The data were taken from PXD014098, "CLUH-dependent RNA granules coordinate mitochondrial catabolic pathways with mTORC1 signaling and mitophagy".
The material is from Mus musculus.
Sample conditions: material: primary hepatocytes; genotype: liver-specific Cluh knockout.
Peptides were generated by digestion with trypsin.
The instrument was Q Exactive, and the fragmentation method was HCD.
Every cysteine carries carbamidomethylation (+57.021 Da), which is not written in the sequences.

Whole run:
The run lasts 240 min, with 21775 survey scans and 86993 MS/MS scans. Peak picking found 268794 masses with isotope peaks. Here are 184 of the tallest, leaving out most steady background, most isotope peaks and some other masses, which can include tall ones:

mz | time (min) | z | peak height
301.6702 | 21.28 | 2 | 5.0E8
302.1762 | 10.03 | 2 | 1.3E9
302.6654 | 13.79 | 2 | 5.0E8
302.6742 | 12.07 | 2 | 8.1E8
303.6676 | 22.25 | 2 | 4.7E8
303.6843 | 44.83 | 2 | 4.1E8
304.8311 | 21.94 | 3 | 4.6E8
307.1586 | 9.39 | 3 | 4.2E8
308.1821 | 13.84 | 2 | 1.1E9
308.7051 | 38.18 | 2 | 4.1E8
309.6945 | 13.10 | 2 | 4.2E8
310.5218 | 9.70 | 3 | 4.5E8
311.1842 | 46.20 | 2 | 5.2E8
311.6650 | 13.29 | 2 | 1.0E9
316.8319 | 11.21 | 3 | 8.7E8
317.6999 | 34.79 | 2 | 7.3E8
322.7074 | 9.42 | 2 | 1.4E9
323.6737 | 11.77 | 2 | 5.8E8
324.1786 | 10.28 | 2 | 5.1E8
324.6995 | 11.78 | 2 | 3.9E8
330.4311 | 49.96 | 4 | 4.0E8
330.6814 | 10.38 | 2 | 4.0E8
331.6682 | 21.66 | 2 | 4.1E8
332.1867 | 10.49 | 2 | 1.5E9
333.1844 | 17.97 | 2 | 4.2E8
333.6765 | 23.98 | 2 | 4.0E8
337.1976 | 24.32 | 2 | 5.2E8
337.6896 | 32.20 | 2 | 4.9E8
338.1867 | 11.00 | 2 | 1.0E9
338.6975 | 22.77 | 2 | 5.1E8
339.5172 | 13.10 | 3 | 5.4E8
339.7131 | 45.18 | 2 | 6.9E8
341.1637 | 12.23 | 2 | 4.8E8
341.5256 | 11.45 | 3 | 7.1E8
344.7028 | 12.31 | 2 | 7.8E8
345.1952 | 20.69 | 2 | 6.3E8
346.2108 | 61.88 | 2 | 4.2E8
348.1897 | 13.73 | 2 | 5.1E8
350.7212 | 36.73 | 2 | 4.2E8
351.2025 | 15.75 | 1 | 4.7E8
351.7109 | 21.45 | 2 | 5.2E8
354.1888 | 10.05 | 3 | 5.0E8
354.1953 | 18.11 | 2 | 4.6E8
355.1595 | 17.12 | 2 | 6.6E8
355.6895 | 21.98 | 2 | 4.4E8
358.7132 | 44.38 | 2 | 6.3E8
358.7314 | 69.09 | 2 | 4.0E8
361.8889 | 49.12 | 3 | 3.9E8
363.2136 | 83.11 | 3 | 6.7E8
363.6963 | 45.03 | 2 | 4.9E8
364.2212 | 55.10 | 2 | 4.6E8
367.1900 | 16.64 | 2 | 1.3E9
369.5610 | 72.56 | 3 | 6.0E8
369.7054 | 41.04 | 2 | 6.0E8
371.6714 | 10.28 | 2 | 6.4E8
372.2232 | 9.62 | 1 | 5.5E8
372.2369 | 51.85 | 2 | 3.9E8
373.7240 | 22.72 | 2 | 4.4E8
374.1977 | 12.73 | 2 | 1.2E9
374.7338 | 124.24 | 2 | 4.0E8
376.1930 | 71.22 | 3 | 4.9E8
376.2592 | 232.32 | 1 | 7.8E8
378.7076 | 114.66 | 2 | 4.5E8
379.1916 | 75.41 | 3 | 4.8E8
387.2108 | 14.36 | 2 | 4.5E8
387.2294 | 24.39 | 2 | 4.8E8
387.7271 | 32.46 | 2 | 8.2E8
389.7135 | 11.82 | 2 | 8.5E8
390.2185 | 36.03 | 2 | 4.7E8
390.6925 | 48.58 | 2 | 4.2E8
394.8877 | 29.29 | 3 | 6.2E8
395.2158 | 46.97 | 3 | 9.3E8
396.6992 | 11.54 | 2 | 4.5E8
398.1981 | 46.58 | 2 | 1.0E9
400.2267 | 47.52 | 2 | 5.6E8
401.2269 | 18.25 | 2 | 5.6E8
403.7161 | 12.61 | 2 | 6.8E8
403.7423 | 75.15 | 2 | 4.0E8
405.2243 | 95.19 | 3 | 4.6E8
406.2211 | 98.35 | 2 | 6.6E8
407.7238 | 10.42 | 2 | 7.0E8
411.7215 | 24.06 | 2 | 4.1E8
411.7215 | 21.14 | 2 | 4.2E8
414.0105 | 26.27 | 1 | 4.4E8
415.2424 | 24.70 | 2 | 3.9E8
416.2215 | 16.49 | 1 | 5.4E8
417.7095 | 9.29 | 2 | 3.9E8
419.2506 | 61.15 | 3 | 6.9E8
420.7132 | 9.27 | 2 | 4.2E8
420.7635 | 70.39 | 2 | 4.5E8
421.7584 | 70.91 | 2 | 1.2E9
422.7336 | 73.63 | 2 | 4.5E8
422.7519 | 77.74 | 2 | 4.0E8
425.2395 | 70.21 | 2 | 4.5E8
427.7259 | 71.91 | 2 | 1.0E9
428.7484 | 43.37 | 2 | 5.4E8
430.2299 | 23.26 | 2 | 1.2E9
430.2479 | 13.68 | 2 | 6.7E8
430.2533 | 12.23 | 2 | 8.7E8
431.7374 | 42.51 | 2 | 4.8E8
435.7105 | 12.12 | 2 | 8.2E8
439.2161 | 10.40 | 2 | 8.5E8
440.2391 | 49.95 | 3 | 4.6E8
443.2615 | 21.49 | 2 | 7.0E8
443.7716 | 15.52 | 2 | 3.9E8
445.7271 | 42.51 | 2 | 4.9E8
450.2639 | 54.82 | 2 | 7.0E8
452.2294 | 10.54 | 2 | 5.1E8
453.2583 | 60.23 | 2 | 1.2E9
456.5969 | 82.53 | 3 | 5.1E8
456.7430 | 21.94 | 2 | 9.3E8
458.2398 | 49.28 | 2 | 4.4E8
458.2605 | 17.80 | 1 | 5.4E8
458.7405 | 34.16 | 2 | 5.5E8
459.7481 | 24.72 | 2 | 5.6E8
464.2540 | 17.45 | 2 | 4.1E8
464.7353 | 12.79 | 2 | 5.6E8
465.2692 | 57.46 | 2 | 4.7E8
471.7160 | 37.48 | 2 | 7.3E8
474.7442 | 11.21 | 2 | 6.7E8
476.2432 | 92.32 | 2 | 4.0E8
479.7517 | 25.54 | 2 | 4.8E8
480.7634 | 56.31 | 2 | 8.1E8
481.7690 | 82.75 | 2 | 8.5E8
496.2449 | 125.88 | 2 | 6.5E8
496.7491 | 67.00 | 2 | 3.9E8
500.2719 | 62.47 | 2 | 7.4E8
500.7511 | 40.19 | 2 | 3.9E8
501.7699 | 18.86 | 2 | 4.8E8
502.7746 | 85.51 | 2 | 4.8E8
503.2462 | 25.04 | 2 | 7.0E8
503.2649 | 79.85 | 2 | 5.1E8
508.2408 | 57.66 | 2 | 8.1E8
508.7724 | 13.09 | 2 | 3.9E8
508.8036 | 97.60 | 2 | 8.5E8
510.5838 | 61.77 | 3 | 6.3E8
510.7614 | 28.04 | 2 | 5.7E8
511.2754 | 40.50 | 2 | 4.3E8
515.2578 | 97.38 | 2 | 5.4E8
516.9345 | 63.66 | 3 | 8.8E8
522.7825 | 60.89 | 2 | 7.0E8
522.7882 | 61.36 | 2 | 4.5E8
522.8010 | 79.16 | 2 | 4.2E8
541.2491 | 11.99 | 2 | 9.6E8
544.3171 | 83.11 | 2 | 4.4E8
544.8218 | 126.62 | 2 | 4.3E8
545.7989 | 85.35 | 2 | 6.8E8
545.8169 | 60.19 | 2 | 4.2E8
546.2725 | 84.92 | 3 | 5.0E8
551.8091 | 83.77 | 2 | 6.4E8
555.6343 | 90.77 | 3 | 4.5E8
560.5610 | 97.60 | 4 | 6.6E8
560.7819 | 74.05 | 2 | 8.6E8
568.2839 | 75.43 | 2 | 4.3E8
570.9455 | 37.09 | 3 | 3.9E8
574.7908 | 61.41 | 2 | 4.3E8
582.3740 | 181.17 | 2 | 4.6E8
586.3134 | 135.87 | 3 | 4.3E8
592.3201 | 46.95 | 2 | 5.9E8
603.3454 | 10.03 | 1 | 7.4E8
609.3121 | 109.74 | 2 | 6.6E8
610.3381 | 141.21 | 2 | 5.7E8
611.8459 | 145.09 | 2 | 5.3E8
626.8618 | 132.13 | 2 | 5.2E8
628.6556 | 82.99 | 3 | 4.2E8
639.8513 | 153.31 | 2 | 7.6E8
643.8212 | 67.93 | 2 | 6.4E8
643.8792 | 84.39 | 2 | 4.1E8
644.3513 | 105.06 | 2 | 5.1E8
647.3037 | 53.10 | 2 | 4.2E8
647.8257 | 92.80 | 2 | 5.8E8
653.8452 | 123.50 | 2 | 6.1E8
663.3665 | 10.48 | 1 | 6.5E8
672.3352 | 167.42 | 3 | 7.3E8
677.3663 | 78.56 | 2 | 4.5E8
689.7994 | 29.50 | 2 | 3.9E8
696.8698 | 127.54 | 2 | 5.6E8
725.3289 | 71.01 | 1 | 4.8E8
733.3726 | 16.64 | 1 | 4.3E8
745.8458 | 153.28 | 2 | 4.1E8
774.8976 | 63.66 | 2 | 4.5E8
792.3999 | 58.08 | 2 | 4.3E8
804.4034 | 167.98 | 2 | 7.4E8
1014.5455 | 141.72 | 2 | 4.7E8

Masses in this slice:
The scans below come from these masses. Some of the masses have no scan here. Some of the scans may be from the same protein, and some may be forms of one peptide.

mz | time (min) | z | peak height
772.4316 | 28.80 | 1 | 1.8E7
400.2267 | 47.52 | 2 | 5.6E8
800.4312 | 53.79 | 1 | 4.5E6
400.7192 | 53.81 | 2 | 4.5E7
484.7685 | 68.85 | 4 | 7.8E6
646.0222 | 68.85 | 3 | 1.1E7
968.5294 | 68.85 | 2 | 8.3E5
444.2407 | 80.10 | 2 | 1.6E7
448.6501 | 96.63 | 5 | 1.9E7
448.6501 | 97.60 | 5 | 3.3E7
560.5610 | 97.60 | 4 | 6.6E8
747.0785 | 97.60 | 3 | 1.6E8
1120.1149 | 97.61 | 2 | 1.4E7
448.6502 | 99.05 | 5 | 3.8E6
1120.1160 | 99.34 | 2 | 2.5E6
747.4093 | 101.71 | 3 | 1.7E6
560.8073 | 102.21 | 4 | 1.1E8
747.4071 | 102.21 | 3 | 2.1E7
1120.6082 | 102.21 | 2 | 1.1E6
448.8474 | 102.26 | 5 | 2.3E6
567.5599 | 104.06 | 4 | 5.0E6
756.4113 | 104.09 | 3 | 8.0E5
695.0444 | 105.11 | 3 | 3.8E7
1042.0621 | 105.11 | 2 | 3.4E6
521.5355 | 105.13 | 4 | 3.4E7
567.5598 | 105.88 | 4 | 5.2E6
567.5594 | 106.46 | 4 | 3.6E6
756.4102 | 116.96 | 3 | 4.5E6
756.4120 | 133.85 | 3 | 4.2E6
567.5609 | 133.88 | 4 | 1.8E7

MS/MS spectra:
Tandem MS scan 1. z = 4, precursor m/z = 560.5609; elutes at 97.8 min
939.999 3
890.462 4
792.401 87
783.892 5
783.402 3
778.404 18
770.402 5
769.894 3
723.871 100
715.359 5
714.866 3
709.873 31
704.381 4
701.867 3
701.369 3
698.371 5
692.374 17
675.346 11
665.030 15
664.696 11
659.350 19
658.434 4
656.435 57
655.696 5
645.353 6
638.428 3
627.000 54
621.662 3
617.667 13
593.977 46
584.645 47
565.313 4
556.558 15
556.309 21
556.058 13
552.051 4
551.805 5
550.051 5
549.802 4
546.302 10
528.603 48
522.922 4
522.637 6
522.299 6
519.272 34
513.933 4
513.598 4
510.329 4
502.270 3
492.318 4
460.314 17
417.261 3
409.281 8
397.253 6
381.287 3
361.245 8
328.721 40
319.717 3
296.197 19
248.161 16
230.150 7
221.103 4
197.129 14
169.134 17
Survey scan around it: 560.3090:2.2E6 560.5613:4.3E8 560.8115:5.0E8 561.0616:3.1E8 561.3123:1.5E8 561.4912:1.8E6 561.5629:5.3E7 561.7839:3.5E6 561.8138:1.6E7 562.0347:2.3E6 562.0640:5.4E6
Suggested sequence: RFLEEATRVSQEHPVVLTK - 99%
Source protein: Carbamoyl-phosphate synthase [ammonia], mitochondrial (Cps1, Q8C196)
Fragment matches: y(2) = 248.161, y(3) = 361.245, y(4) = 460.314, y(6) = 656.435, y(6)^2 = 328.721, y(7)^2 = 397.253, y(14)^3 = 522.299, y(15)^3 = 565.313, b(3) = 417.261, b(4) = 546.302, b(5) = 675.346, b(8)^2 = 502.270, b(9)^2 = 551.805, b(11)^2 = 659.350, b(12)^2 = 723.871, b(13)^2 = 792.401, b(13)^3 = 528.603, b(15)^2 = 890.462, b(15)^3 = 593.977, b(16)^2 = 939.999, b(16)^3 = 627.000, b(17)^3 = 664.696, b(18)^3 = 698.371, y(2)-H2O = 230.150, y(6)-H2O = 638.428, y(6)-H2O^2 = 319.717, b(12)-H2O^2 = 714.866, b(12)-NH3^2 = 715.359, b(13)-H2O^2 = 783.402, b(13)-NH3^2 = 783.892, precursor-H2O^4 = 556.058, precursor-NH3^4 = 556.309, PV-CO internal = 169.134, PV internal = 197.129, PVV internal = 296.197, PVVL internal = 409.281, PVVLT internal = 510.329, y(14)^3 M+1 = 522.637, precursor-NH3^4 M+1 = 556.558, b(17)^3 M+1 = 665.030

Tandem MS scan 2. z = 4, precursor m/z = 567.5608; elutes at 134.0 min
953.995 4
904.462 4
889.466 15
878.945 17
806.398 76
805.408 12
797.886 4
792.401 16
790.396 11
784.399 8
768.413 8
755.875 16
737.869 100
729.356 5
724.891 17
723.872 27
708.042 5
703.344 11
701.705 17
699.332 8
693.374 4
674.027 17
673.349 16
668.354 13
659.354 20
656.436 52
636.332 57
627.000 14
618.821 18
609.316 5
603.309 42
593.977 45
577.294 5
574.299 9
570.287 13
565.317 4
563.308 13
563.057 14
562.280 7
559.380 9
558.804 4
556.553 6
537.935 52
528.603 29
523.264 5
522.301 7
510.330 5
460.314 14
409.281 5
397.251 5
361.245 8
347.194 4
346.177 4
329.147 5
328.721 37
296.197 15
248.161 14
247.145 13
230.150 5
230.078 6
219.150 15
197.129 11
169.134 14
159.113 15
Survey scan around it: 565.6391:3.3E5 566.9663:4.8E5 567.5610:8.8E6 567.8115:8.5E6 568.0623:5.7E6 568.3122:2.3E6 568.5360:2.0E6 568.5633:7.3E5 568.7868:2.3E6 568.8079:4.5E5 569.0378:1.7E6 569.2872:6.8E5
Against scan 1, this peptide measures about 28.00 Da heavier. The peaks in common include that scan's y(2), y(3), y(4), y(6), y(6)^2, y(7)^2, y(14)^3 and y(15)^3. Moved by the same mass, divided by the ion's charge: that scan's b(4) to 574.299, b(5) to 703.344, b(11)^2 to 673.349, b(12)^2 to 737.869, b(13)^2 to 806.398.
Suggested sequence: (fo)-RFLEEATRVSQEHPVVLTK - 70%
Source protein: Carbamoyl-phosphate synthase [ammonia], mitochondrial (Cps1, Q8C196), if the peptide is right
Fragment matches: y(2) = 248.161, y(3) = 361.245, y(4) = 460.314, y(5) = 559.380, y(6) = 656.436, y(6)^2 = 328.721, y(7)^2 = 397.251, y(14)^3 = 522.301, y(15)^3 = 565.317, b(4) = 574.299, b(5) = 703.344, b(10)^2 = 609.316, b(11)^2 = 673.349, b(12)^2 = 737.869, b(13)^2 = 806.398, b(13)^3 = 537.935, b(14)^3 = 570.287, b(15)^2 = 904.462, b(15)^3 = 603.309, b(16)^2 = 953.995, b(16)^3 = 636.332, b(17)^3 = 674.027, y(2)-H2O = 230.150, b(12)-NH3^2 = 729.356, b(13)-NH3^2 = 797.886, precursor-H2O^4 = 563.057, precursor-NH3^4 = 563.308, PV-CO internal = 169.134, PV internal = 197.129, PVV internal = 296.197, PVVL internal = 409.281, PVVLT internal = 510.330

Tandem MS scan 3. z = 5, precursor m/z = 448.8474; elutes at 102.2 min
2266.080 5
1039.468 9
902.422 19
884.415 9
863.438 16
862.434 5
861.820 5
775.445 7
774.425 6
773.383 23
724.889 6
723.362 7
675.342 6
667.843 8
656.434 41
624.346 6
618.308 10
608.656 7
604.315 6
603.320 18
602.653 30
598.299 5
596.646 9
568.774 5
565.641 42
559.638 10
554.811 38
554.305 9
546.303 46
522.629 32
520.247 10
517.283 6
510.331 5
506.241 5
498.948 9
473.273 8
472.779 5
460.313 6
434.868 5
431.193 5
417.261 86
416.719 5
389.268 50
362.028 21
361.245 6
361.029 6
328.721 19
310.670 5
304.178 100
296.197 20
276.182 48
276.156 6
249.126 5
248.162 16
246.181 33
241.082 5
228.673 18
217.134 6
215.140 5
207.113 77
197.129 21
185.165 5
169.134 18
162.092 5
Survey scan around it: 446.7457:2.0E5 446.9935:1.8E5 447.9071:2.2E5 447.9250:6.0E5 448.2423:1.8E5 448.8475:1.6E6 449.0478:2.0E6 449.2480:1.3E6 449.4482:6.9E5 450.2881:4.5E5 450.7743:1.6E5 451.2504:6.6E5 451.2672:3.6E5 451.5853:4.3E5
Relative to scan 1, the neutral mass is about 0.99 Da heavier. The peaks in common include scan 1's b(3), b(4), b(5), y(2), y(3), y(4), y(6) and y(6)^2. Moved by the same mass, divided by the ion's charge: that scan's y(14)^3 to 522.629, y(15)^3 to 565.641.
Suggested sequence: RFLEEATRVSQ(deam)EHPVVLTK - 85%; alternatively RFLEEATRVSQEHPVVLTK with an M+1 precursor - 5%
Source protein: Carbamoyl-phosphate synthase [ammonia], mitochondrial (Cps1, Q8C196)
Fragment matches (best match): y(2) = 248.162, y(3) = 361.245, y(4) = 460.313, y(6) = 656.434, y(6)^2 = 328.721, y(13)^3 = 498.948, y(14)^3 = 522.629, y(15)^3 = 565.641, y(16)^3 = 608.656, b(2) = 304.178, b(3) = 417.261, b(4) = 546.303, b(5) = 675.342, y(9)-H2O^2 = 517.283, y(14)-H2O^2 = 774.425, a(2) = 276.182, a(3) = 389.268, PV-CO internal = 169.134, PV internal = 197.129, LT internal = 215.140, PVV internal = 296.197, PVVLT internal = 510.331

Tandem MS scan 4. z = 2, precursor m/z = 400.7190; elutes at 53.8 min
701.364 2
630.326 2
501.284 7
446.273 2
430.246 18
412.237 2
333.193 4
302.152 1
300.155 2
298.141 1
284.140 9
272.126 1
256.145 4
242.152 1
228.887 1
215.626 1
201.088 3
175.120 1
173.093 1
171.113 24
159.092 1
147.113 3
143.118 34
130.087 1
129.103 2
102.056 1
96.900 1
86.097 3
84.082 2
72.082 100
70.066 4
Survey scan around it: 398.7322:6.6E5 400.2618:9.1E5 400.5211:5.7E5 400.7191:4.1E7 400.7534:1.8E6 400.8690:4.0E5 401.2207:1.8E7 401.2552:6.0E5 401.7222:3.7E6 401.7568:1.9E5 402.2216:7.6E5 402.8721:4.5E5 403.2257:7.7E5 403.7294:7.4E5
Suggested sequence: VAQ(deam)APWK - 99%
Source protein: Carbamoyl-phosphate synthase [ammonia], mitochondrial (Cps1, Q8C196)
Fragment matches: y(1) = 147.113, y(2) = 333.193, y(3) = 430.246, y(4) = 501.284, y(5) = 630.326, y(6) = 701.364, b(2) = 171.113, b(3) = 300.155, y(1)-H2O = 129.103, y(1)-NH3 = 130.087, y(3)-H2O = 412.237, a(2) = 143.118, AQ(deam)-CO internal = 173.093, AQ(deam) internal = 201.088, PW-CO internal = 256.145, AQ(deam)A internal = 272.126, PW internal = 284.140, Q(deam)AP internal = 298.141, imm P = 70.066, imm V = 72.082, imm K-NH3 = 84.082, imm W = 159.092

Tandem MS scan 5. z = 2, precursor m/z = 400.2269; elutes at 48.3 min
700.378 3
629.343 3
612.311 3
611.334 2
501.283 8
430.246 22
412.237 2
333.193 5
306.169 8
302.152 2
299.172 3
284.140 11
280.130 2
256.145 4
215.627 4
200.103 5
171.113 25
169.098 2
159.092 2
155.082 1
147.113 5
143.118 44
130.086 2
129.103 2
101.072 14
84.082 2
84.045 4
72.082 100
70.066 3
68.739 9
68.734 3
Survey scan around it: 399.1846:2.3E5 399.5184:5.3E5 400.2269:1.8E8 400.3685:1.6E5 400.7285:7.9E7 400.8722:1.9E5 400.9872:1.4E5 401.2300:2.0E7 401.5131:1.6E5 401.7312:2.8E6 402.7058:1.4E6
Relative to scan 4, the neutral mass is about 0.98 Da lighter. The peaks in common include scan 4's b(2), y(1), y(2), y(3) and y(4). Shifted by that mass: that scan's b(3) to 299.172, y(5) to 629.343, y(6) to 700.378.
Suggested sequence: VAQAPWK - 99%
Source protein: Carbamoyl-phosphate synthase [ammonia], mitochondrial (Cps1, Q8C196)
Fragment matches: y(1) = 147.113, y(2) = 333.193, y(3) = 430.246, y(4) = 501.283, y(5) = 629.343, y(6) = 700.378, b(2) = 171.113, b(3) = 299.172, y(1)-H2O = 129.103, y(1)-NH3 = 130.086, y(3)-H2O = 412.237, y(5)-NH3 = 612.311, a(2) = 143.118, AP internal = 169.098, AQ internal = 200.103, PW-CO internal = 256.145, PW internal = 284.140, imm P = 70.066, imm V = 72.082, imm Q-NH3 = 84.045, imm K-NH3 = 84.082, imm Q = 101.072, imm W = 159.092

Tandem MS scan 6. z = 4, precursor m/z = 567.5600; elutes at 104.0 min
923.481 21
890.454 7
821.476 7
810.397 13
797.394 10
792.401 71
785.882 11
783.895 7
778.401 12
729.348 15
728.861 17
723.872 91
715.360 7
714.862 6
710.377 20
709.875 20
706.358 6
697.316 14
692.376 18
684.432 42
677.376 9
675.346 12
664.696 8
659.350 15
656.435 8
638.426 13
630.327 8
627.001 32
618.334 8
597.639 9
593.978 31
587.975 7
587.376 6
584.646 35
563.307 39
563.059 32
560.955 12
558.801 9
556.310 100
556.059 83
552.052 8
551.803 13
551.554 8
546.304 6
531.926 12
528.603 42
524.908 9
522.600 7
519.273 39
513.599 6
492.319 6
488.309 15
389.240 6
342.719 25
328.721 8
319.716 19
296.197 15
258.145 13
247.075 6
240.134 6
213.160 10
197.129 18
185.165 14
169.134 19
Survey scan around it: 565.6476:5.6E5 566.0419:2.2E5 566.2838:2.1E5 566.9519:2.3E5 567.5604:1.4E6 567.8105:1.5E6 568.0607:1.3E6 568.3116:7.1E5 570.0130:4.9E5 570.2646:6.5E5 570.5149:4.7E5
Against scan 1, this peptide measures about 28.00 Da heavier. The peaks in common include that scan's b(11)^2, b(12)^2, b(13)^2, b(13)^3, b(15)^2, b(15)^3, b(16)^3 and b(17)^3. Moved by the same mass, divided by the ion's charge: that scan's y(3) to 389.240, y(4) to 488.309, y(6) to 684.432, y(6)^2 to 342.719.
Suggested sequence: RFLEEATRVSQEHPVVLT(fo)K - 90%
Source protein: Carbamoyl-phosphate synthase [ammonia], mitochondrial (Cps1, Q8C196)
Fragment matches: y(3) = 389.240, y(4) = 488.309, y(5) = 587.376, y(6) = 684.432, y(6)^2 = 342.719, b(4) = 546.304, b(5) = 675.346, b(9)^2 = 551.803, b(11)^2 = 659.350, b(12)^2 = 723.872, b(13)^2 = 792.401, b(13)^3 = 528.603, b(14)^3 = 560.955, b(15)^2 = 890.454, b(15)^3 = 593.978, b(16)^3 = 627.001, b(17)^3 = 664.696, y(2)-H2O = 258.145, b(12)-H2O^2 = 714.862, b(12)-NH3^2 = 715.360, b(13)-NH3^2 = 783.895, precursor-H2O^4 = 563.059, precursor-NH3^4 = 563.307, PV-CO internal = 169.134, VL-CO internal = 185.165, PV internal = 197.129, VL internal = 213.160, PVV internal = 296.197

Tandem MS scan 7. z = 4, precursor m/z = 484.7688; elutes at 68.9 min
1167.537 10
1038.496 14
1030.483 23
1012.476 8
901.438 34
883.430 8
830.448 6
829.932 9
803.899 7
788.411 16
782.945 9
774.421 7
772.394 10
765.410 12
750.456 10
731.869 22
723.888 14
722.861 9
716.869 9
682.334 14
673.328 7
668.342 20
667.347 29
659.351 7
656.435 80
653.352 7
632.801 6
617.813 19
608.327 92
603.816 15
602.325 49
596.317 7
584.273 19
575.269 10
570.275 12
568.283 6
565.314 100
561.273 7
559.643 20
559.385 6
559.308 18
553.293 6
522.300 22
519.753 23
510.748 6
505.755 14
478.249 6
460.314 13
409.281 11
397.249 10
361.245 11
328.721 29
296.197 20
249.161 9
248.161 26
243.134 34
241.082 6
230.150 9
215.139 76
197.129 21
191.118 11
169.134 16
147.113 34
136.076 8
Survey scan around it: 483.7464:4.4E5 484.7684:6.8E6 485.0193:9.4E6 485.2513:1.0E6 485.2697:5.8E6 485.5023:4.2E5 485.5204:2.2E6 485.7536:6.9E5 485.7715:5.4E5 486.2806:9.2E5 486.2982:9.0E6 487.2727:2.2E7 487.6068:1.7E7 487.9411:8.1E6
Relative to scan 1, this peptide measures about 303.17 Da lighter. The peaks in common include that scan's y(2), y(3), y(4), y(6), y(6)^2, y(7)^2, y(14)^3 and y(15)^3. Moved by the same mass, divided by the ion's charge: scan 1's b(4) to 243.134 (b(2) here), b(16)^2 to 788.411 (b(14)^2 here).
Suggested sequence: LEEATRVSQEHPVVLTK - 99%
Source protein: Carbamoyl-phosphate synthase [ammonia], mitochondrial (Cps1, Q8C196)
Fragment matches: y(1) = 147.113, y(2) = 248.161, y(3) = 361.245, y(4) = 460.314, y(5) = 559.385, y(6) = 656.435, y(6)^2 = 328.721, y(7)^2 = 397.249, y(14)^2 = 782.945, y(14)^3 = 522.300, y(15)^3 = 565.314, y(16)^3 = 608.327, b(2) = 243.134, b(14)^2 = 788.411, y(2)-H2O = 230.150, a(2) = 215.139, PV-CO internal = 169.134, PV internal = 197.129, PVV internal = 296.197, PVVL internal = 409.281

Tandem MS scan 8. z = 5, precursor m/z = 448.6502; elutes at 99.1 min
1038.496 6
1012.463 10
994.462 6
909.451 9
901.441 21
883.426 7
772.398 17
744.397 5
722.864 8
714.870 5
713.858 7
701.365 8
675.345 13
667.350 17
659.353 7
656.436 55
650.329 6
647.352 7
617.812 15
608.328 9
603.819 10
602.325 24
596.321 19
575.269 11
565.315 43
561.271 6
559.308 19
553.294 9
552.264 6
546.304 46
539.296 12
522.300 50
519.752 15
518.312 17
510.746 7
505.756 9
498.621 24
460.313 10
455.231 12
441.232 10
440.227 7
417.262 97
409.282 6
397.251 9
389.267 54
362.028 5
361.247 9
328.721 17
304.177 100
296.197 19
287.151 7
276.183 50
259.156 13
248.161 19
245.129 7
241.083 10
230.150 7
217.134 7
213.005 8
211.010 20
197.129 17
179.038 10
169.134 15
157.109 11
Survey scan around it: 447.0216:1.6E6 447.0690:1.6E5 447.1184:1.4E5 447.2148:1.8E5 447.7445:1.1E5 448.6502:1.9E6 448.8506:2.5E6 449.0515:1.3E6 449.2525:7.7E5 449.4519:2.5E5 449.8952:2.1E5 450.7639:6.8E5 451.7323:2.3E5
The same neutral mass as scan 1, at another charge. The peaks in common include scan 1's y(2), y(3), y(4), y(6), y(6)^2, y(7)^2, y(14)^3 and y(15)^3.
Suggested sequence: RFLEEATRVSQEHPVVLTK - 99%
Source protein: Carbamoyl-phosphate synthase [ammonia], mitochondrial (Cps1, Q8C196)
Fragment matches: y(2) = 248.161, y(3) = 361.247, y(4) = 460.313, y(6) = 656.436, y(6)^2 = 328.721, y(7)^2 = 397.251, y(13)^3 = 498.621, y(14)^3 = 522.300, y(15)^3 = 565.315, y(16)^3 = 608.328, b(2) = 304.177, b(3) = 417.262, b(4) = 546.304, b(5) = 675.345, b(11)^2 = 659.353, y(2)-H2O = 230.150, b(2)-NH3 = 287.151, b(12)-H2O^2 = 714.870, a(2) = 276.183, a(3) = 389.267, a(4) = 518.312, a(5) = 647.352, PV-CO internal = 169.134, PV internal = 197.129, PVV internal = 296.197, PVVL internal = 409.282

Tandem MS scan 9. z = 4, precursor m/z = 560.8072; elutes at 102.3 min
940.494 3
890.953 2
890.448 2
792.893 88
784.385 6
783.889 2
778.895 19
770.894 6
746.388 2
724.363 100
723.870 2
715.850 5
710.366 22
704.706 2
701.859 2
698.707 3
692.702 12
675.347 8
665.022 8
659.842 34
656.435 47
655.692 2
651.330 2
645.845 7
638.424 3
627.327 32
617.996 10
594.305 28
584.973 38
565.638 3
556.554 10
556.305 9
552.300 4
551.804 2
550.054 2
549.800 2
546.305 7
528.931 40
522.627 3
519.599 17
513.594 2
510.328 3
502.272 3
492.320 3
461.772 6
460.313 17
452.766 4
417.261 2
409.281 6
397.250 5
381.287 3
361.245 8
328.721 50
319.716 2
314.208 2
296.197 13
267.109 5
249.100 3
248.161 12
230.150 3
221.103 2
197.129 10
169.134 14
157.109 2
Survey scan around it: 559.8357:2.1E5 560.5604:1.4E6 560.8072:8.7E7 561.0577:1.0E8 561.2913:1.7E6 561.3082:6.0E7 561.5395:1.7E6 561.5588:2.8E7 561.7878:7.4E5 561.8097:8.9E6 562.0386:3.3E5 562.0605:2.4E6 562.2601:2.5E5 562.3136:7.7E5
Same neutral mass as scan 3, at another charge and at about the same time. Shared peaks include that scan's b(5), y(2), y(3), y(4), y(6), y(6)^2, y(14)^3 and y(15)^3.
Suggested sequence: RFLEEATRVSQ(deam)EHPVVLTK - 95%
Source protein: Carbamoyl-phosphate synthase [ammonia], mitochondrial (Cps1, Q8C196)
Fragment matches: y(2) = 248.161, y(3) = 361.245, y(4) = 460.313, y(6) = 656.435, y(6)^2 = 328.721, y(7)^2 = 397.250, y(8)^2 = 461.772, y(14)^3 = 522.627, y(15)^3 = 565.638, b(3) = 417.261, b(4) = 546.305, b(5) = 675.347, b(6) = 746.388, b(8)^2 = 502.272, b(9)^2 = 551.804, b(11)^2 = 659.842, b(12)^2 = 724.363, b(13)^2 = 792.893, b(13)^3 = 528.931, b(15)^2 = 890.953, b(15)^3 = 594.305, b(16)^2 = 940.494, b(16)^3 = 627.327, b(17)^3 = 665.022, b(18)^3 = 698.707, y(2)-H2O = 230.150, y(6)-H2O = 638.424, y(6)-H2O^2 = 319.716, y(8)-H2O^2 = 452.766, b(11)-NH3^2 = 651.330, b(12)-NH3^2 = 715.850, b(13)-H2O^2 = 783.889, b(13)-NH3^2 = 784.385, precursor-H2O^4 = 556.305, precursor-NH3^4 = 556.554, PV-CO internal = 169.134, PV internal = 197.129, EH-H2O internal = 249.100, EH internal = 267.109, PVV internal = 296.197, VLT internal = 314.208, PVVL internal = 409.281, PVVLT internal = 510.328

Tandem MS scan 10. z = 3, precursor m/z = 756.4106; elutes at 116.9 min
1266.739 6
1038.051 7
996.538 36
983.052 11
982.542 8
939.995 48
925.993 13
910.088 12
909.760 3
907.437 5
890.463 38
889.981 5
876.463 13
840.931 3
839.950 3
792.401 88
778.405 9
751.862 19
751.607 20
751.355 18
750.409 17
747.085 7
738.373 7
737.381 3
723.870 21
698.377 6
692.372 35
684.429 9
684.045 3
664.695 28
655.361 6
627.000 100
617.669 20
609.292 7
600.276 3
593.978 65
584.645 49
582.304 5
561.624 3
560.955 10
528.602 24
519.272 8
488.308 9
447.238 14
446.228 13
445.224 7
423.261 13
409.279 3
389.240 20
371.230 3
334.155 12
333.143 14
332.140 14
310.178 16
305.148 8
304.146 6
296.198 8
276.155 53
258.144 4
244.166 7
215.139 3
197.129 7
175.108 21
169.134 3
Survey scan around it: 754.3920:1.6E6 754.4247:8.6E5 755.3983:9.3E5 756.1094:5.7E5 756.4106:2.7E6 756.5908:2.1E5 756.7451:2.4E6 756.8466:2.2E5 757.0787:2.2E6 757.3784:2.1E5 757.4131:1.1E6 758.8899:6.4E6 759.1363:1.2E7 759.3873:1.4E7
Suggested sequence: RFLEEATRVSQEHPVVLTK(fo) - 25%; alternatively RFLEEATRVSQEHPVVLT(fo)K - 10%
Source protein: Carbamoyl-phosphate synthase [ammonia], mitochondrial (Cps1, Q8C196), if the peptide is right
Fragment matches (best match): y(1) = 175.108, y(2) = 276.155, y(3) = 389.240, y(4) = 488.308, y(6) = 684.429, y(16)^2 = 925.993, b(12)^2 = 723.870, b(13)^2 = 792.401, b(14)^2 = 840.931, b(15)^2 = 890.463, b(16)^2 = 939.995, b(17)^2 = 996.538, y(2)-H2O = 258.144, y(3)-H2O = 371.230, b(18)-H2O^2 = 1038.051, precursor-H2O^3 = 750.409, PVV internal = 296.198, PVVL internal = 409.279

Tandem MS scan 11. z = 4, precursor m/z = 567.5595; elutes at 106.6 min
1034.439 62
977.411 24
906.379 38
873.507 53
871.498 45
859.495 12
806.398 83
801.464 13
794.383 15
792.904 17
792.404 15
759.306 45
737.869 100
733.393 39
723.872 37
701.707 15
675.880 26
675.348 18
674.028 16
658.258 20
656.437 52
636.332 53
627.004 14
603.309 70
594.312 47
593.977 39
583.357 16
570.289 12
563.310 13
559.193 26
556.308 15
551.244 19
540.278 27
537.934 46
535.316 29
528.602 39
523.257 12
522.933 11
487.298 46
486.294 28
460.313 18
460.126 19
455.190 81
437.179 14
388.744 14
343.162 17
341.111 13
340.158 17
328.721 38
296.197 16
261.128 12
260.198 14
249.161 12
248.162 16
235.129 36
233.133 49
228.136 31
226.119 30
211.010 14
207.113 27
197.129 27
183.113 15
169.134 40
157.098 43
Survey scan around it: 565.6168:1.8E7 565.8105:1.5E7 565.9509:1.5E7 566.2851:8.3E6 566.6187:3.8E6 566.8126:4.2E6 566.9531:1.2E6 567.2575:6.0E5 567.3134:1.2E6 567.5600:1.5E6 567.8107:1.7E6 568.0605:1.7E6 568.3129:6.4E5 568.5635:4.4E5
Suggested sequence: RFLEEATRVS(fo)QEHPVVLTK - 25%; alternatively RFLEEAT(fo)RVSQEHPVVLTK - 10%
Source protein: Carbamoyl-phosphate synthase [ammonia], mitochondrial (Cps1, Q8C196), if the peptide is right
Fragment matches (best match): y(2) = 248.162, y(4) = 460.313, y(6) = 656.437, y(6)^2 = 328.721, b(5) = 675.348, b(12)^2 = 737.869, b(13)^2 = 806.398, b(13)^3 = 537.934, b(14)^3 = 570.289, b(15)^3 = 603.309, b(16)^3 = 636.332, b(17)^3 = 674.028, precursor-NH3^4 = 563.310, PVV internal = 296.197, VS(fo)Q internal = 343.162

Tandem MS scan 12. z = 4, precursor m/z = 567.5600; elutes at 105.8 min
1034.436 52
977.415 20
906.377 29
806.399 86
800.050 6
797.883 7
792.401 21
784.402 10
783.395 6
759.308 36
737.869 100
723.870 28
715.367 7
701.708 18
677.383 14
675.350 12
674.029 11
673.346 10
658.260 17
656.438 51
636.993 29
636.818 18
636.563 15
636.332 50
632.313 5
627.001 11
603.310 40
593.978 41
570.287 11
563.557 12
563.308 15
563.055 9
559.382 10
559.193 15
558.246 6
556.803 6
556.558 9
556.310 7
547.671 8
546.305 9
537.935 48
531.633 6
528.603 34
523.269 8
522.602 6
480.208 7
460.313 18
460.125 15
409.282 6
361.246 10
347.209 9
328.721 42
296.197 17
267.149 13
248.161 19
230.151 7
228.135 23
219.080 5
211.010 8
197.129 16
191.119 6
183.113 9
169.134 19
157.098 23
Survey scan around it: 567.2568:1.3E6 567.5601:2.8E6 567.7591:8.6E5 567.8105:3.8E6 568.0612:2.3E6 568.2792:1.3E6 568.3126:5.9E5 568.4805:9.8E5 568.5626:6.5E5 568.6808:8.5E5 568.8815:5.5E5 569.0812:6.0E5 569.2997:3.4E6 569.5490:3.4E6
Against scan 8, the neutral mass is about 28.00 Da heavier. Shared peaks include scan 8's b(4), b(5), y(2), y(3), y(4), y(6) and y(6)^2. Shifted by that mass, divided by the ion's charge: that scan's b(11)^2 to 673.346, y(14)^3 to 531.633.
Suggested sequence: RFLEEATRVS(fo)QEHPVVLTK - 55%; alternatively RFLEEAT(fo)RVSQEHPVVLTK - 25%
Source protein: Carbamoyl-phosphate synthase [ammonia], mitochondrial (Cps1, Q8C196)
Fragment matches (best match): y(2) = 248.161, y(3) = 361.246, y(4) = 460.313, y(5) = 559.382, y(6) = 656.438, y(6)^2 = 328.721, y(14)^3 = 531.633, b(4) = 546.305, b(5) = 675.350, b(11)^2 = 673.346, b(12)^2 = 737.869, b(13)^2 = 806.399, b(13)^3 = 537.935, b(14)^3 = 570.287, b(15)^3 = 603.310, b(16)^3 = 636.332, b(17)^3 = 674.029, y(2)-H2O = 230.151, b(13)-NH3^2 = 797.883, precursor-H2O^4 = 563.055, precursor-NH3^4 = 563.308, PV-CO internal = 169.134, PV internal = 197.129, PVV internal = 296.197, PVVL internal = 409.282, precursor-NH3^4 M+1 = 563.557

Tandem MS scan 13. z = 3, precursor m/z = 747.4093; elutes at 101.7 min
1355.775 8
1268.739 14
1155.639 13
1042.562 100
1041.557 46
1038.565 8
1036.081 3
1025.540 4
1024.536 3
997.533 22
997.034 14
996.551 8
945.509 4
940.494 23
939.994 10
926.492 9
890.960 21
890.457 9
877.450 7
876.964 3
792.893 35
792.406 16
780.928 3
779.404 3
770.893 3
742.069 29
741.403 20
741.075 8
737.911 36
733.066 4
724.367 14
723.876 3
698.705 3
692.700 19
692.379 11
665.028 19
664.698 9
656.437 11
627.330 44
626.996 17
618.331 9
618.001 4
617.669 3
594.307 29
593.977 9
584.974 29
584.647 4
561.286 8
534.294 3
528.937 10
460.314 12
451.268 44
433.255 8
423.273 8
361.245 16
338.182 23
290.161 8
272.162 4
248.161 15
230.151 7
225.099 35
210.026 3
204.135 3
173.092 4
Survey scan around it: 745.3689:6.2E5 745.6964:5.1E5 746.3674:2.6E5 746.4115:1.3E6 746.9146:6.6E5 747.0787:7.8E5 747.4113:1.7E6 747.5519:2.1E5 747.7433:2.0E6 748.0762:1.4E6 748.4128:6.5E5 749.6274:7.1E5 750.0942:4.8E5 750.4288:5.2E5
Same neutral mass as scan 3, in a different charge state. The peaks in common include that scan's y(2), y(3), y(4) and y(6).
Suggested sequence: RFLEEATRVSQ(deam)EHPVVLTK - 60%
Source protein: Carbamoyl-phosphate synthase [ammonia], mitochondrial (Cps1, Q8C196), if the peptide is right
Fragment matches: y(2) = 248.161, y(3) = 361.245, y(4) = 460.314, y(6) = 656.437, y(18)^2 = 1042.562, b(5)^2 = 338.182, b(12)^2 = 724.367, b(13)^2 = 792.893, b(15)^2 = 890.960, b(16)^2 = 940.494, b(17)^2 = 997.034, y(2)-H2O = 230.151, b(18)-H2O^2 = 1038.565, precursor-H2O^3 = 741.403, HPVV internal = 433.255, b(17)^2 M+1 = 997.533

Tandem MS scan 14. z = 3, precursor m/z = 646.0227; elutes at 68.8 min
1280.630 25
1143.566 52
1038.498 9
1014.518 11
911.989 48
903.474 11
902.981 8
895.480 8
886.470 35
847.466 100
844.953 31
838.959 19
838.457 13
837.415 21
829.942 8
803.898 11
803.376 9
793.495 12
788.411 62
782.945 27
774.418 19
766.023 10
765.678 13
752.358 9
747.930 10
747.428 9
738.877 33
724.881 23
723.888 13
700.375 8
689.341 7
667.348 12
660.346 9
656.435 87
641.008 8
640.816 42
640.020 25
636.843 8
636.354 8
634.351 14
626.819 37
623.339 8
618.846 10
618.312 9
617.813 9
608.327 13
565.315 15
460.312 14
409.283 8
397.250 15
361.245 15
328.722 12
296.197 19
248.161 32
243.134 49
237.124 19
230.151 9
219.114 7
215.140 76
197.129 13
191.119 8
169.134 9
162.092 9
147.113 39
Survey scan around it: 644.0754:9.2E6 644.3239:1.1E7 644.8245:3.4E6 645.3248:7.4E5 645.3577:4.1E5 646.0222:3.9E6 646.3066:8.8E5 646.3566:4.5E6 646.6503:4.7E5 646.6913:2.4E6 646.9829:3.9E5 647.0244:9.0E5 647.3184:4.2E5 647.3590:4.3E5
Same neutral mass as scan 7, in a different charge state and at about the same time. Shared peaks include scan 7's y(3), y(4), y(6), y(6)^2, y(7)^2, y(14)^2, y(15)^3 and y(16)^3.
Suggested sequence: LEEATRVSQEHPVVLTK - 99%
Source protein: Carbamoyl-phosphate synthase [ammonia], mitochondrial (Cps1, Q8C196)
Fragment matches: y(1) = 147.113, y(2) = 248.161, y(3) = 361.245, y(4) = 460.312, y(6) = 656.435, y(6)^2 = 328.722, y(7) = 793.495, y(7)^2 = 397.250, y(11)^2 = 618.846, y(13)^2 = 747.428, y(14)^2 = 782.945, y(15)^2 = 847.466, y(15)^3 = 565.315, y(16)^2 = 911.989, y(16)^3 = 608.327, b(2) = 243.134, b(8) = 886.470, b(9) = 1014.518, b(10) = 1143.566, b(11) = 1280.630, b(11)^2 = 640.816, b(12)^2 = 689.341, b(13)^2 = 738.877, b(14)^2 = 788.411, b(15)^2 = 844.953, b(16)^2 = 895.480, y(2)-H2O = 230.151, y(15)-H2O^2 = 838.457, y(15)-NH3^2 = 838.959, y(16)-H2O^2 = 902.981, y(16)-NH3^2 = 903.474, a(2) = 215.140, precursor-H2O^3 = 640.020, PV-CO internal = 169.134, PV internal = 197.129, PVV internal = 296.197, PVVL internal = 409.283, y(13)^2 M+1 = 747.930

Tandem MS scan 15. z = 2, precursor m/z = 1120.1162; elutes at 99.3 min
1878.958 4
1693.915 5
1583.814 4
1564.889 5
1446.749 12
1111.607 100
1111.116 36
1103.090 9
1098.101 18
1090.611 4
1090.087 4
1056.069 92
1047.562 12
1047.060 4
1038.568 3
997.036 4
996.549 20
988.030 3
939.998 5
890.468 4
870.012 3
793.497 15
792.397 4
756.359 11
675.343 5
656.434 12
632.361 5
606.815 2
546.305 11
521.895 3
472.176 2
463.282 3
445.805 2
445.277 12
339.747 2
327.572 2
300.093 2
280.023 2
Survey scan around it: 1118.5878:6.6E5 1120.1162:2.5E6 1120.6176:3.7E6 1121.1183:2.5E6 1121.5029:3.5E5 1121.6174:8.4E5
Same neutral mass as scan 8, at another charge and at about the same time. Recurring here: that scan's b(4), b(5) and y(6).
Suggested sequence: RFLEEATRVSQEHPVVLTK - 90%
Source protein: Carbamoyl-phosphate synthase [ammonia], mitochondrial (Cps1, Q8C196)
Fragment matches: y(6) = 656.434, y(7) = 793.497, y(14) = 1564.889, y(15) = 1693.915, b(4) = 546.305, b(5) = 675.343, b(12) = 1446.749, b(13) = 1583.814, b(13)^2 = 792.397, b(15)^2 = 890.468, b(16) = 1878.958, b(16)^2 = 939.998, b(17)^2 = 996.549, b(18)^2 = 1047.060, b(17)-NH3^2 = 988.030, precursor-H2O^2 = 1111.116, precursor-NH3^2 = 1111.607

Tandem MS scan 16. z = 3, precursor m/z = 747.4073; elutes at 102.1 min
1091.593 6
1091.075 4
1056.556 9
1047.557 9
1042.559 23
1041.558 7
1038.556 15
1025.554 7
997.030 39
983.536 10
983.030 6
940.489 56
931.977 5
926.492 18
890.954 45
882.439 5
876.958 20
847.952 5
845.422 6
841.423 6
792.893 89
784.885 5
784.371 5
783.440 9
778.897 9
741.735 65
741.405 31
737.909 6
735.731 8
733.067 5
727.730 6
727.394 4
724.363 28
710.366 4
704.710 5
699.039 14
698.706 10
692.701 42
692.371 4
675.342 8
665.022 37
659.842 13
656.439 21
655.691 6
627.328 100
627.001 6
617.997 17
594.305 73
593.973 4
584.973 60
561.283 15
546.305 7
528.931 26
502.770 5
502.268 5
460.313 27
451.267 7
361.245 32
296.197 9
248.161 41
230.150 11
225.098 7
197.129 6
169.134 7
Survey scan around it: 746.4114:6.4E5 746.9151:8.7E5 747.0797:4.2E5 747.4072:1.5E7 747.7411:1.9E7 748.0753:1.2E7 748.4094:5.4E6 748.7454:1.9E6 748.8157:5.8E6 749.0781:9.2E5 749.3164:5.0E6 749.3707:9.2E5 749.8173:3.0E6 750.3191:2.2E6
The same neutral mass as scan 9, in a different charge state and at about the same time. Recurring here: that scan's b(12)^2, b(13)^2, b(15)^2, b(16)^2, y(2), y(3), y(4) and y(6).
Suggested sequence: RFLEEATRVSQ(deam)EHPVVLTK - 95%
Source protein: Carbamoyl-phosphate synthase [ammonia], mitochondrial (Cps1, Q8C196)
Fragment matches: y(2) = 248.161, y(3) = 361.245, y(4) = 460.313, y(6) = 656.439, y(14)^2 = 783.440, y(15)^2 = 847.952, y(18)^2 = 1042.559, b(4) = 546.305, b(5) = 675.342, b(8)^2 = 502.268, b(11)^2 = 659.842, b(12)^2 = 724.363, b(13)^2 = 792.893, b(14)^2 = 841.423, b(15)^2 = 890.954, b(16)^2 = 940.489, b(17)^2 = 997.030, b(18)^2 = 1047.557, y(2)-H2O = 230.150, b(15)-NH3^2 = 882.439, b(16)-NH3^2 = 931.977, b(18)-H2O^2 = 1038.556, precursor-H2O^3 = 741.405, precursor-NH3^3 = 741.735, PV-CO internal = 169.134, PV internal = 197.129, PVV internal = 296.197, b(8)^2 M+1 = 502.770

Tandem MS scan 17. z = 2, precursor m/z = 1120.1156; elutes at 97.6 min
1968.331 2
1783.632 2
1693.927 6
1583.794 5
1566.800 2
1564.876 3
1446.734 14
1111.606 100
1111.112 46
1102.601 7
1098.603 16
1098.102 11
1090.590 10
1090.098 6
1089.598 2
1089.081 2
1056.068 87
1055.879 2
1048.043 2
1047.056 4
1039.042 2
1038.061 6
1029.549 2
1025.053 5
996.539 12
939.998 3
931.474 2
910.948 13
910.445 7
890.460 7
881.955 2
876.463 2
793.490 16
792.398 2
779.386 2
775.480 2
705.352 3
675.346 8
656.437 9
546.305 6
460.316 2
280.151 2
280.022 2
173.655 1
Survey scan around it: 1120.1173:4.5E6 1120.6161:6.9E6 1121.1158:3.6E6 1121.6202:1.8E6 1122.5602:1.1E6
The same precursor as scan 15, but 2 min earlier. Shared peaks include scan 15's b(15)^2, b(16)^2, b(17)^2, b(18)^2, y(6), y(7), y(14) and y(15).
Suggested sequence: RFLEEATRVSQEHPVVLTK - 99%
Source protein: Carbamoyl-phosphate synthase [ammonia], mitochondrial (Cps1, Q8C196)
Fragment matches: y(4) = 460.316, y(6) = 656.437, y(7) = 793.490, y(14) = 1564.876, y(15) = 1693.927, b(4) = 546.305, b(5) = 675.346, b(9) = 1102.601, b(12) = 1446.734, b(13) = 1583.794, b(13)^2 = 792.398, b(15)^2 = 890.460, b(16)^2 = 939.998, b(17)^2 = 996.539, b(18)^2 = 1047.056, y(7)-H2O = 775.480, b(15)-NH3^2 = 881.955, b(16)-NH3^2 = 931.474, b(18)-H2O^2 = 1038.061, precursor-H2O^2 = 1111.112, precursor-NH3^2 = 1111.606

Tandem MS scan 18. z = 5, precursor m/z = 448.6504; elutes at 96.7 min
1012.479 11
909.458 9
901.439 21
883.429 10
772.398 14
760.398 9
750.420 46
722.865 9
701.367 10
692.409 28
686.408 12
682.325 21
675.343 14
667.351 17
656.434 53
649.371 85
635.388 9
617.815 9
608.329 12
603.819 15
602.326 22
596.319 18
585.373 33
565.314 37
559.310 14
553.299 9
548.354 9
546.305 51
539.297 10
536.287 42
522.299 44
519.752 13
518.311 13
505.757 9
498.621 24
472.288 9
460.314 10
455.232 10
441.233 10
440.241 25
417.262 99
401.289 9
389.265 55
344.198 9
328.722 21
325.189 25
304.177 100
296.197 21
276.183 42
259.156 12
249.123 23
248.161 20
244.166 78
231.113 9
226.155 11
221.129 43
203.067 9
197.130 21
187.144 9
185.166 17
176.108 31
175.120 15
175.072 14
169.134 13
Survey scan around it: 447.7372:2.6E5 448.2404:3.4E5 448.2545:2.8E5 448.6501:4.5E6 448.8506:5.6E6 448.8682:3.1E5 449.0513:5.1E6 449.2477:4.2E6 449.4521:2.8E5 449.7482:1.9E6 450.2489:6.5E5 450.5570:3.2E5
The same precursor as scan 8, but 2 min earlier. Recurring here: that scan's y(2), y(4), y(6), y(6)^2, y(13)^3, y(14)^3, y(15)^3 and y(16)^3.
Suggested sequence: RFLEEATRVSQEHPVVLTK - 90%
Source protein: Carbamoyl-phosphate synthase [ammonia], mitochondrial (Cps1, Q8C196)
Fragment matches: y(2) = 248.161, y(4) = 460.314, y(6) = 656.434, y(6)^2 = 328.722, y(13)^3 = 498.621, y(14)^3 = 522.299, y(15)^3 = 565.314, y(16)^3 = 608.329, b(2) = 304.177, b(3) = 417.262, b(4) = 546.305, b(5) = 675.343, a(2) = 276.183, a(3) = 389.265, a(4) = 518.311, PVV internal = 296.197

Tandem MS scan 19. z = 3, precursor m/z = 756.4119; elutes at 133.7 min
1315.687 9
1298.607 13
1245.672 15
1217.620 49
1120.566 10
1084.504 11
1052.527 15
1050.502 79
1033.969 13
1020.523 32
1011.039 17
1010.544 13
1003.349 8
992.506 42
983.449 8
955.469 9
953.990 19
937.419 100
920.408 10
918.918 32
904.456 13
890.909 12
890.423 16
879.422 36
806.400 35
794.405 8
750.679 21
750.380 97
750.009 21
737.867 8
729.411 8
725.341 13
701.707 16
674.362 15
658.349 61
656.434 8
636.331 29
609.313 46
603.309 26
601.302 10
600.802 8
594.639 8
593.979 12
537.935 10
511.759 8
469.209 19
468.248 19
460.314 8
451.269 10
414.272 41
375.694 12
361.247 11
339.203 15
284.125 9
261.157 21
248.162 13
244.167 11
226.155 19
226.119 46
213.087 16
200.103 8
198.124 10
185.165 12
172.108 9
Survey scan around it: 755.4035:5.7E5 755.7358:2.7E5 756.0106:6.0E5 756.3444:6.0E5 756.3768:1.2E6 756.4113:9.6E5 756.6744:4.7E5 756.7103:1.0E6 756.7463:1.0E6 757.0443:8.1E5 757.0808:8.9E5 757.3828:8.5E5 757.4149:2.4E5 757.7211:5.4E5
Suggested sequence: RFLEEATRVS(fo)QEHPVVLTK - 20%; alternatively RFLEEAT(fo)RVSQEHPVVLTK - 10%
Source protein: Carbamoyl-phosphate synthase [ammonia], mitochondrial (Cps1, Q8C196), if the peptide is right
Fragment matches (best match): y(2) = 248.162, y(3) = 361.247, y(4) = 460.314, y(6) = 656.434, b(10) = 1217.620, b(10)^2 = 609.313, b(12)^2 = 737.867, b(13)^2 = 806.400, b(15)^2 = 904.456, b(16)^2 = 953.990, b(17)^2 = 1010.544, b(10)-NH3^2 = 600.802, b(18)-NH3^2 = 1052.527, b(10)-NH3^2 M+1 = 601.302, b(17)^2 M+1 = 1011.039

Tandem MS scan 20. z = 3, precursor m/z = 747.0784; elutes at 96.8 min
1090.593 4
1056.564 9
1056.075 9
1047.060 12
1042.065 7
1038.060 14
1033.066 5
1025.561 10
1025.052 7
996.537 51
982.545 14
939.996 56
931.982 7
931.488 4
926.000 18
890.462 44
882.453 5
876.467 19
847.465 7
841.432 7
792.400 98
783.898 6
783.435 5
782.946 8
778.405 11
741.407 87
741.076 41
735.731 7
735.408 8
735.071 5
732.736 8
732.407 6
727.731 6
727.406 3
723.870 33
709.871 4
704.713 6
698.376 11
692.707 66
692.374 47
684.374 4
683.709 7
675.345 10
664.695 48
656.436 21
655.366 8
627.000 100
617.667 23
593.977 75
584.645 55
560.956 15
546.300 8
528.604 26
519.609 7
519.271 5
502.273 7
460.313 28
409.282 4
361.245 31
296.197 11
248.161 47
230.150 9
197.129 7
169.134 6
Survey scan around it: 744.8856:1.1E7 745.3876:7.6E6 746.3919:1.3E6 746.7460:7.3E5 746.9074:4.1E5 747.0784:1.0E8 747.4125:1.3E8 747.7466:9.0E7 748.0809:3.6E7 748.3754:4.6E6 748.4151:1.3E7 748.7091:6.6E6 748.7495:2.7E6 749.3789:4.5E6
The same neutral mass as scan 1, at another charge. Shared peaks include that scan's b(12)^2, b(13)^2, b(15)^2, b(16)^2, y(2), y(3), y(4) and y(6).
Suggested sequence: RFLEEATRVSQEHPVVLTK - 99%
Source protein: Carbamoyl-phosphate synthase [ammonia], mitochondrial (Cps1, Q8C196)
Fragment matches: y(2) = 248.161, y(3) = 361.245, y(4) = 460.313, y(6) = 656.436, y(14)^2 = 782.946, y(15)^2 = 847.465, y(18)^2 = 1042.065, b(4) = 546.300, b(5) = 675.345, b(8)^2 = 502.273, b(12)^2 = 723.870, b(13)^2 = 792.400, b(15)^2 = 890.462, b(16)^2 = 939.996, b(17)^2 = 996.537, b(18)^2 = 1047.060, y(2)-H2O = 230.150, y(18)-H2O^2 = 1033.066, b(16)-NH3^2 = 931.488, b(18)-H2O^2 = 1038.060, precursor-H2O^3 = 741.076, precursor-NH3^3 = 741.407, PV-CO internal = 169.134, PV internal = 197.129, PVV internal = 296.197, PVVL internal = 409.282, b(16)-NH3^2 M+1 = 931.982

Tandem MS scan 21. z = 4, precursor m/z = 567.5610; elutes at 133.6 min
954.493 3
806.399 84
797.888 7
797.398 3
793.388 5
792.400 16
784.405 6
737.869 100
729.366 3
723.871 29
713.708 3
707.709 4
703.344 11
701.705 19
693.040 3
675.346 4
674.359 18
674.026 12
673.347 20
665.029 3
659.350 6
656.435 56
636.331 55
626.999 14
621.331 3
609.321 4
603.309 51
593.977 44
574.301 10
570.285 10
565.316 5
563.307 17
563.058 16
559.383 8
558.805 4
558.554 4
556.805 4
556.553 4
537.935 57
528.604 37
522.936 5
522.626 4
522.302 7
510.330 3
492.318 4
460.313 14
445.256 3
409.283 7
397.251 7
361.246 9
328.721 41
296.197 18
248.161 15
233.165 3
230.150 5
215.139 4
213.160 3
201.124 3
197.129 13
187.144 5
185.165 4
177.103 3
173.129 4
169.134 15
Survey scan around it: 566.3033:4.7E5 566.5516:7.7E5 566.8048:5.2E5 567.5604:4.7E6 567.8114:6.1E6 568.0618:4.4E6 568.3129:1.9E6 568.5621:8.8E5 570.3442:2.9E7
Against scan 15, the neutral mass is about 28.00 Da heavier. The peaks in common include scan 15's y(6). Shifted by that mass, divided by the ion's charge: scan 15's b(4) to 574.301, b(5) to 703.344, b(13)^2 to 806.399.
Suggested sequence: (fo)-RFLEEATRVSQEHPVVLTK - 75%
Source protein: Carbamoyl-phosphate synthase [ammonia], mitochondrial (Cps1, Q8C196), if the peptide is right
Fragment matches: y(2) = 248.161, y(3) = 361.246, y(4) = 460.313, y(5) = 559.383, y(6) = 656.435, y(6)^2 = 328.721, y(7)^2 = 397.251, y(14)^3 = 522.302, y(15)^3 = 565.316, b(3) = 445.256, b(4) = 574.301, b(5) = 703.344, b(10)^2 = 609.321, b(11)^2 = 673.347, b(12)^2 = 737.869, b(13)^2 = 806.399, b(13)^3 = 537.935, b(14)^3 = 570.285, b(15)^3 = 603.309, b(16)^3 = 636.331, b(17)^3 = 674.026, b(18)^3 = 707.709, y(2)-H2O = 230.150, b(13)-H2O^2 = 797.398, b(13)-NH3^2 = 797.888, a(5) = 675.346, precursor-H2O^4 = 563.058, precursor-NH3^4 = 563.307, PV-CO internal = 169.134, VL-CO internal = 185.165, LT-CO internal = 187.144, PV internal = 197.129, VL internal = 213.160, LT internal = 215.139, PVV internal = 296.197, PVVL internal = 409.283, PVVLT internal = 510.330, b(17)^3 M+1 = 674.359

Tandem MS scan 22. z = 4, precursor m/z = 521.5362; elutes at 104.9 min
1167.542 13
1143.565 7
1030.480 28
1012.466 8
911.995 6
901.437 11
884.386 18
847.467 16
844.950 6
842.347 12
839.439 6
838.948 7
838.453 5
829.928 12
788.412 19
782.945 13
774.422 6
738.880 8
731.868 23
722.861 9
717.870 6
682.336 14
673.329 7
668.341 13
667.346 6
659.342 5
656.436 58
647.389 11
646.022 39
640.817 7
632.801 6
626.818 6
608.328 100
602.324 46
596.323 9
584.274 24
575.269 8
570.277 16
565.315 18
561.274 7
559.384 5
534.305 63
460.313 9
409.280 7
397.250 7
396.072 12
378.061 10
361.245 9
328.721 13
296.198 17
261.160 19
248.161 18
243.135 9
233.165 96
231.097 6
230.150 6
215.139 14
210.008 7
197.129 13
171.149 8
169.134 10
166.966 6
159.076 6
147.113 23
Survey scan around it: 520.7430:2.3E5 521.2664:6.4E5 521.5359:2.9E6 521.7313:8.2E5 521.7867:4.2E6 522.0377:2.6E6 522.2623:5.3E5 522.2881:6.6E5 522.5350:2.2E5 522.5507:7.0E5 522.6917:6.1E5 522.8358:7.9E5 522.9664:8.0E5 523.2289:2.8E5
Relative to scan 14, this peptide measures about 147.07 Da heavier. Shared peaks include that scan's y(6), y(6)^2, y(7)^2, y(14)^2, y(15)^2, y(15)^3, y(16)^2 and y(16)^3.
Suggested sequence: FLEEATRVSQEHPVVLTK - 99%
Source protein: Carbamoyl-phosphate synthase [ammonia], mitochondrial (Cps1, Q8C196)
Fragment matches: y(1) = 147.113, y(2) = 248.161, y(3) = 361.245, y(4) = 460.313, y(5) = 559.384, y(6) = 656.436, y(6)^2 = 328.721, y(7)^2 = 397.250, y(14)^2 = 782.945, y(15)^2 = 847.467, y(15)^3 = 565.315, y(16)^2 = 911.995, y(16)^3 = 608.328, y(17)^3 = 646.022, b(2) = 261.160, y(2)-H2O = 230.150, y(15)-NH3^2 = 838.948, a(2) = 233.165, PV-CO internal = 169.134, PV internal = 197.129, LT internal = 215.139, LE internal = 243.135, PVV internal = 296.198, PVVL internal = 409.280

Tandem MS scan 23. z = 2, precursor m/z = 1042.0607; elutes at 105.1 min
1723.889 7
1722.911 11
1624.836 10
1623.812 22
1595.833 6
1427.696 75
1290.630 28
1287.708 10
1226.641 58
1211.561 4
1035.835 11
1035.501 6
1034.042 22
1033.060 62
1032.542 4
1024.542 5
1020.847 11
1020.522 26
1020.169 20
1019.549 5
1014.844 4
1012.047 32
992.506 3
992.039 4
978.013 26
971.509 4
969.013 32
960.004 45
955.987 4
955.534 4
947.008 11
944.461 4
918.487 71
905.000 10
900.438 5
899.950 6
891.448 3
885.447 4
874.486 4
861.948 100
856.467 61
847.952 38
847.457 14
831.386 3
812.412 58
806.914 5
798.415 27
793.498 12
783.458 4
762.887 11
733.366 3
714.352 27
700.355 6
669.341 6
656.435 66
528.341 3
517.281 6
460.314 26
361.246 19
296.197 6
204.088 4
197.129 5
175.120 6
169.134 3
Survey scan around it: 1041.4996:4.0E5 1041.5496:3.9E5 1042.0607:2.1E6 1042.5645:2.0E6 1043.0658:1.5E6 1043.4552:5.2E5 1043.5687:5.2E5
The same neutral mass as scan 22, at another charge and at about the same time. The peaks in common include scan 22's y(3), y(4), y(6) and y(15)^2.
Suggested sequence: FLEEATRVSQEHPVVLTK - 90%
Source protein: Carbamoyl-phosphate synthase [ammonia], mitochondrial (Cps1, Q8C196)
Fragment matches: y(3) = 361.246, y(4) = 460.314, y(6) = 656.435, y(7) = 793.498, y(15)^2 = 847.457, b(11) = 1290.630, b(12) = 1427.696, b(12)^2 = 714.352, b(13)^2 = 762.887, b(14) = 1623.812, b(14)^2 = 812.412, b(15)^2 = 861.948, b(16)^2 = 918.487, b(17)^2 = 969.013, b(17)-H2O^2 = 960.004, a(14) = 1595.833, precursor-H2O^2 = 1033.060, PV-CO internal = 169.134, PV internal = 197.129, PVV internal = 296.197

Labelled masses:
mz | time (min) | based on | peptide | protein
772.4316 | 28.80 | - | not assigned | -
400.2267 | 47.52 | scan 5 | VAQAPWK | Cps1
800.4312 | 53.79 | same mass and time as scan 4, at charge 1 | VAQ(deam)APWK | Cps1
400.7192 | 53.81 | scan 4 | VAQ(deam)APWK | Cps1
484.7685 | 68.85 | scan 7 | LEEATRVSQEHPVVLTK | Cps1
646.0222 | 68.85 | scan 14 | LEEATRVSQEHPVVLTK | Cps1
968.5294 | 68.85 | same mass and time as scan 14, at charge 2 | LEEATRVSQEHPVVLTK | Cps1
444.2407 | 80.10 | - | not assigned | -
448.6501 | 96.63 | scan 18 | RFLEEATRVSQEHPVVLTK | Cps1
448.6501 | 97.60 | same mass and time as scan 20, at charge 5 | RFLEEATRVSQEHPVVLTK | Cps1
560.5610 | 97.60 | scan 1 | RFLEEATRVSQEHPVVLTK | Cps1
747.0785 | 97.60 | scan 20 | RFLEEATRVSQEHPVVLTK | Cps1
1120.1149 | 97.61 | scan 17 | RFLEEATRVSQEHPVVLTK | Cps1
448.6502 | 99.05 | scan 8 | RFLEEATRVSQEHPVVLTK | Cps1
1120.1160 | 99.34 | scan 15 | RFLEEATRVSQEHPVVLTK | Cps1
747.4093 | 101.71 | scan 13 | RFLEEATRVSQ(deam)EHPVVLTK (uncertain) | Cps1, if the peptide is right
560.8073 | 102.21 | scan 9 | RFLEEATRVSQ(deam)EHPVVLTK | Cps1
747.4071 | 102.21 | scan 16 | RFLEEATRVSQ(deam)EHPVVLTK | Cps1
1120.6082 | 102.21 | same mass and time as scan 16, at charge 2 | RFLEEATRVSQ(deam)EHPVVLTK | Cps1
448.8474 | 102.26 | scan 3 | RFLEEATRVSQ(deam)EHPVVLTK | Cps1
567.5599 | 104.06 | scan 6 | RFLEEATRVSQEHPVVLT(fo)K | Cps1
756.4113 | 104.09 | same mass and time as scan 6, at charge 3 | RFLEEATRVSQEHPVVLT(fo)K | Cps1
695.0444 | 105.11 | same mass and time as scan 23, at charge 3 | FLEEATRVSQEHPVVLTK | Cps1
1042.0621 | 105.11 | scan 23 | FLEEATRVSQEHPVVLTK | Cps1
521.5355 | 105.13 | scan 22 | FLEEATRVSQEHPVVLTK | Cps1
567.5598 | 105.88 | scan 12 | RFLEEATRVS(fo)QEHPVVLTK (site uncertain) | Cps1
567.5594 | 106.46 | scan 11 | RFLEEATRVS(fo)QEHPVVLTK (only a guess) | Cps1, if the peptide is right
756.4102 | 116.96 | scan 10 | RFLEEATRVSQEHPVVLTK(fo) (only a guess) | Cps1, if the peptide is right
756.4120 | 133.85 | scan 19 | RFLEEATRVS(fo)QEHPVVLTK (only a guess) | Cps1, if the peptide is right
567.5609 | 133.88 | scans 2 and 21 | (fo)-RFLEEATRVSQEHPVVLTK (uncertain) | Cps1, if the peptide is right

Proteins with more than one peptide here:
- Scans 1, 3, 4, 5, 6, 7, 8, 9, 12, 14, 15, 16, 17, 18, 20, 22 and 23: 4 peptides of Carbamoyl-phosphate synthase [ammonia], mitochondrial (Cps1, Q8C196). These scans cover residues 1101-1107 and 1150-1168 of its 1500 residues. Scans 2, 10, 11, 13, 19 and 21 may belong here too.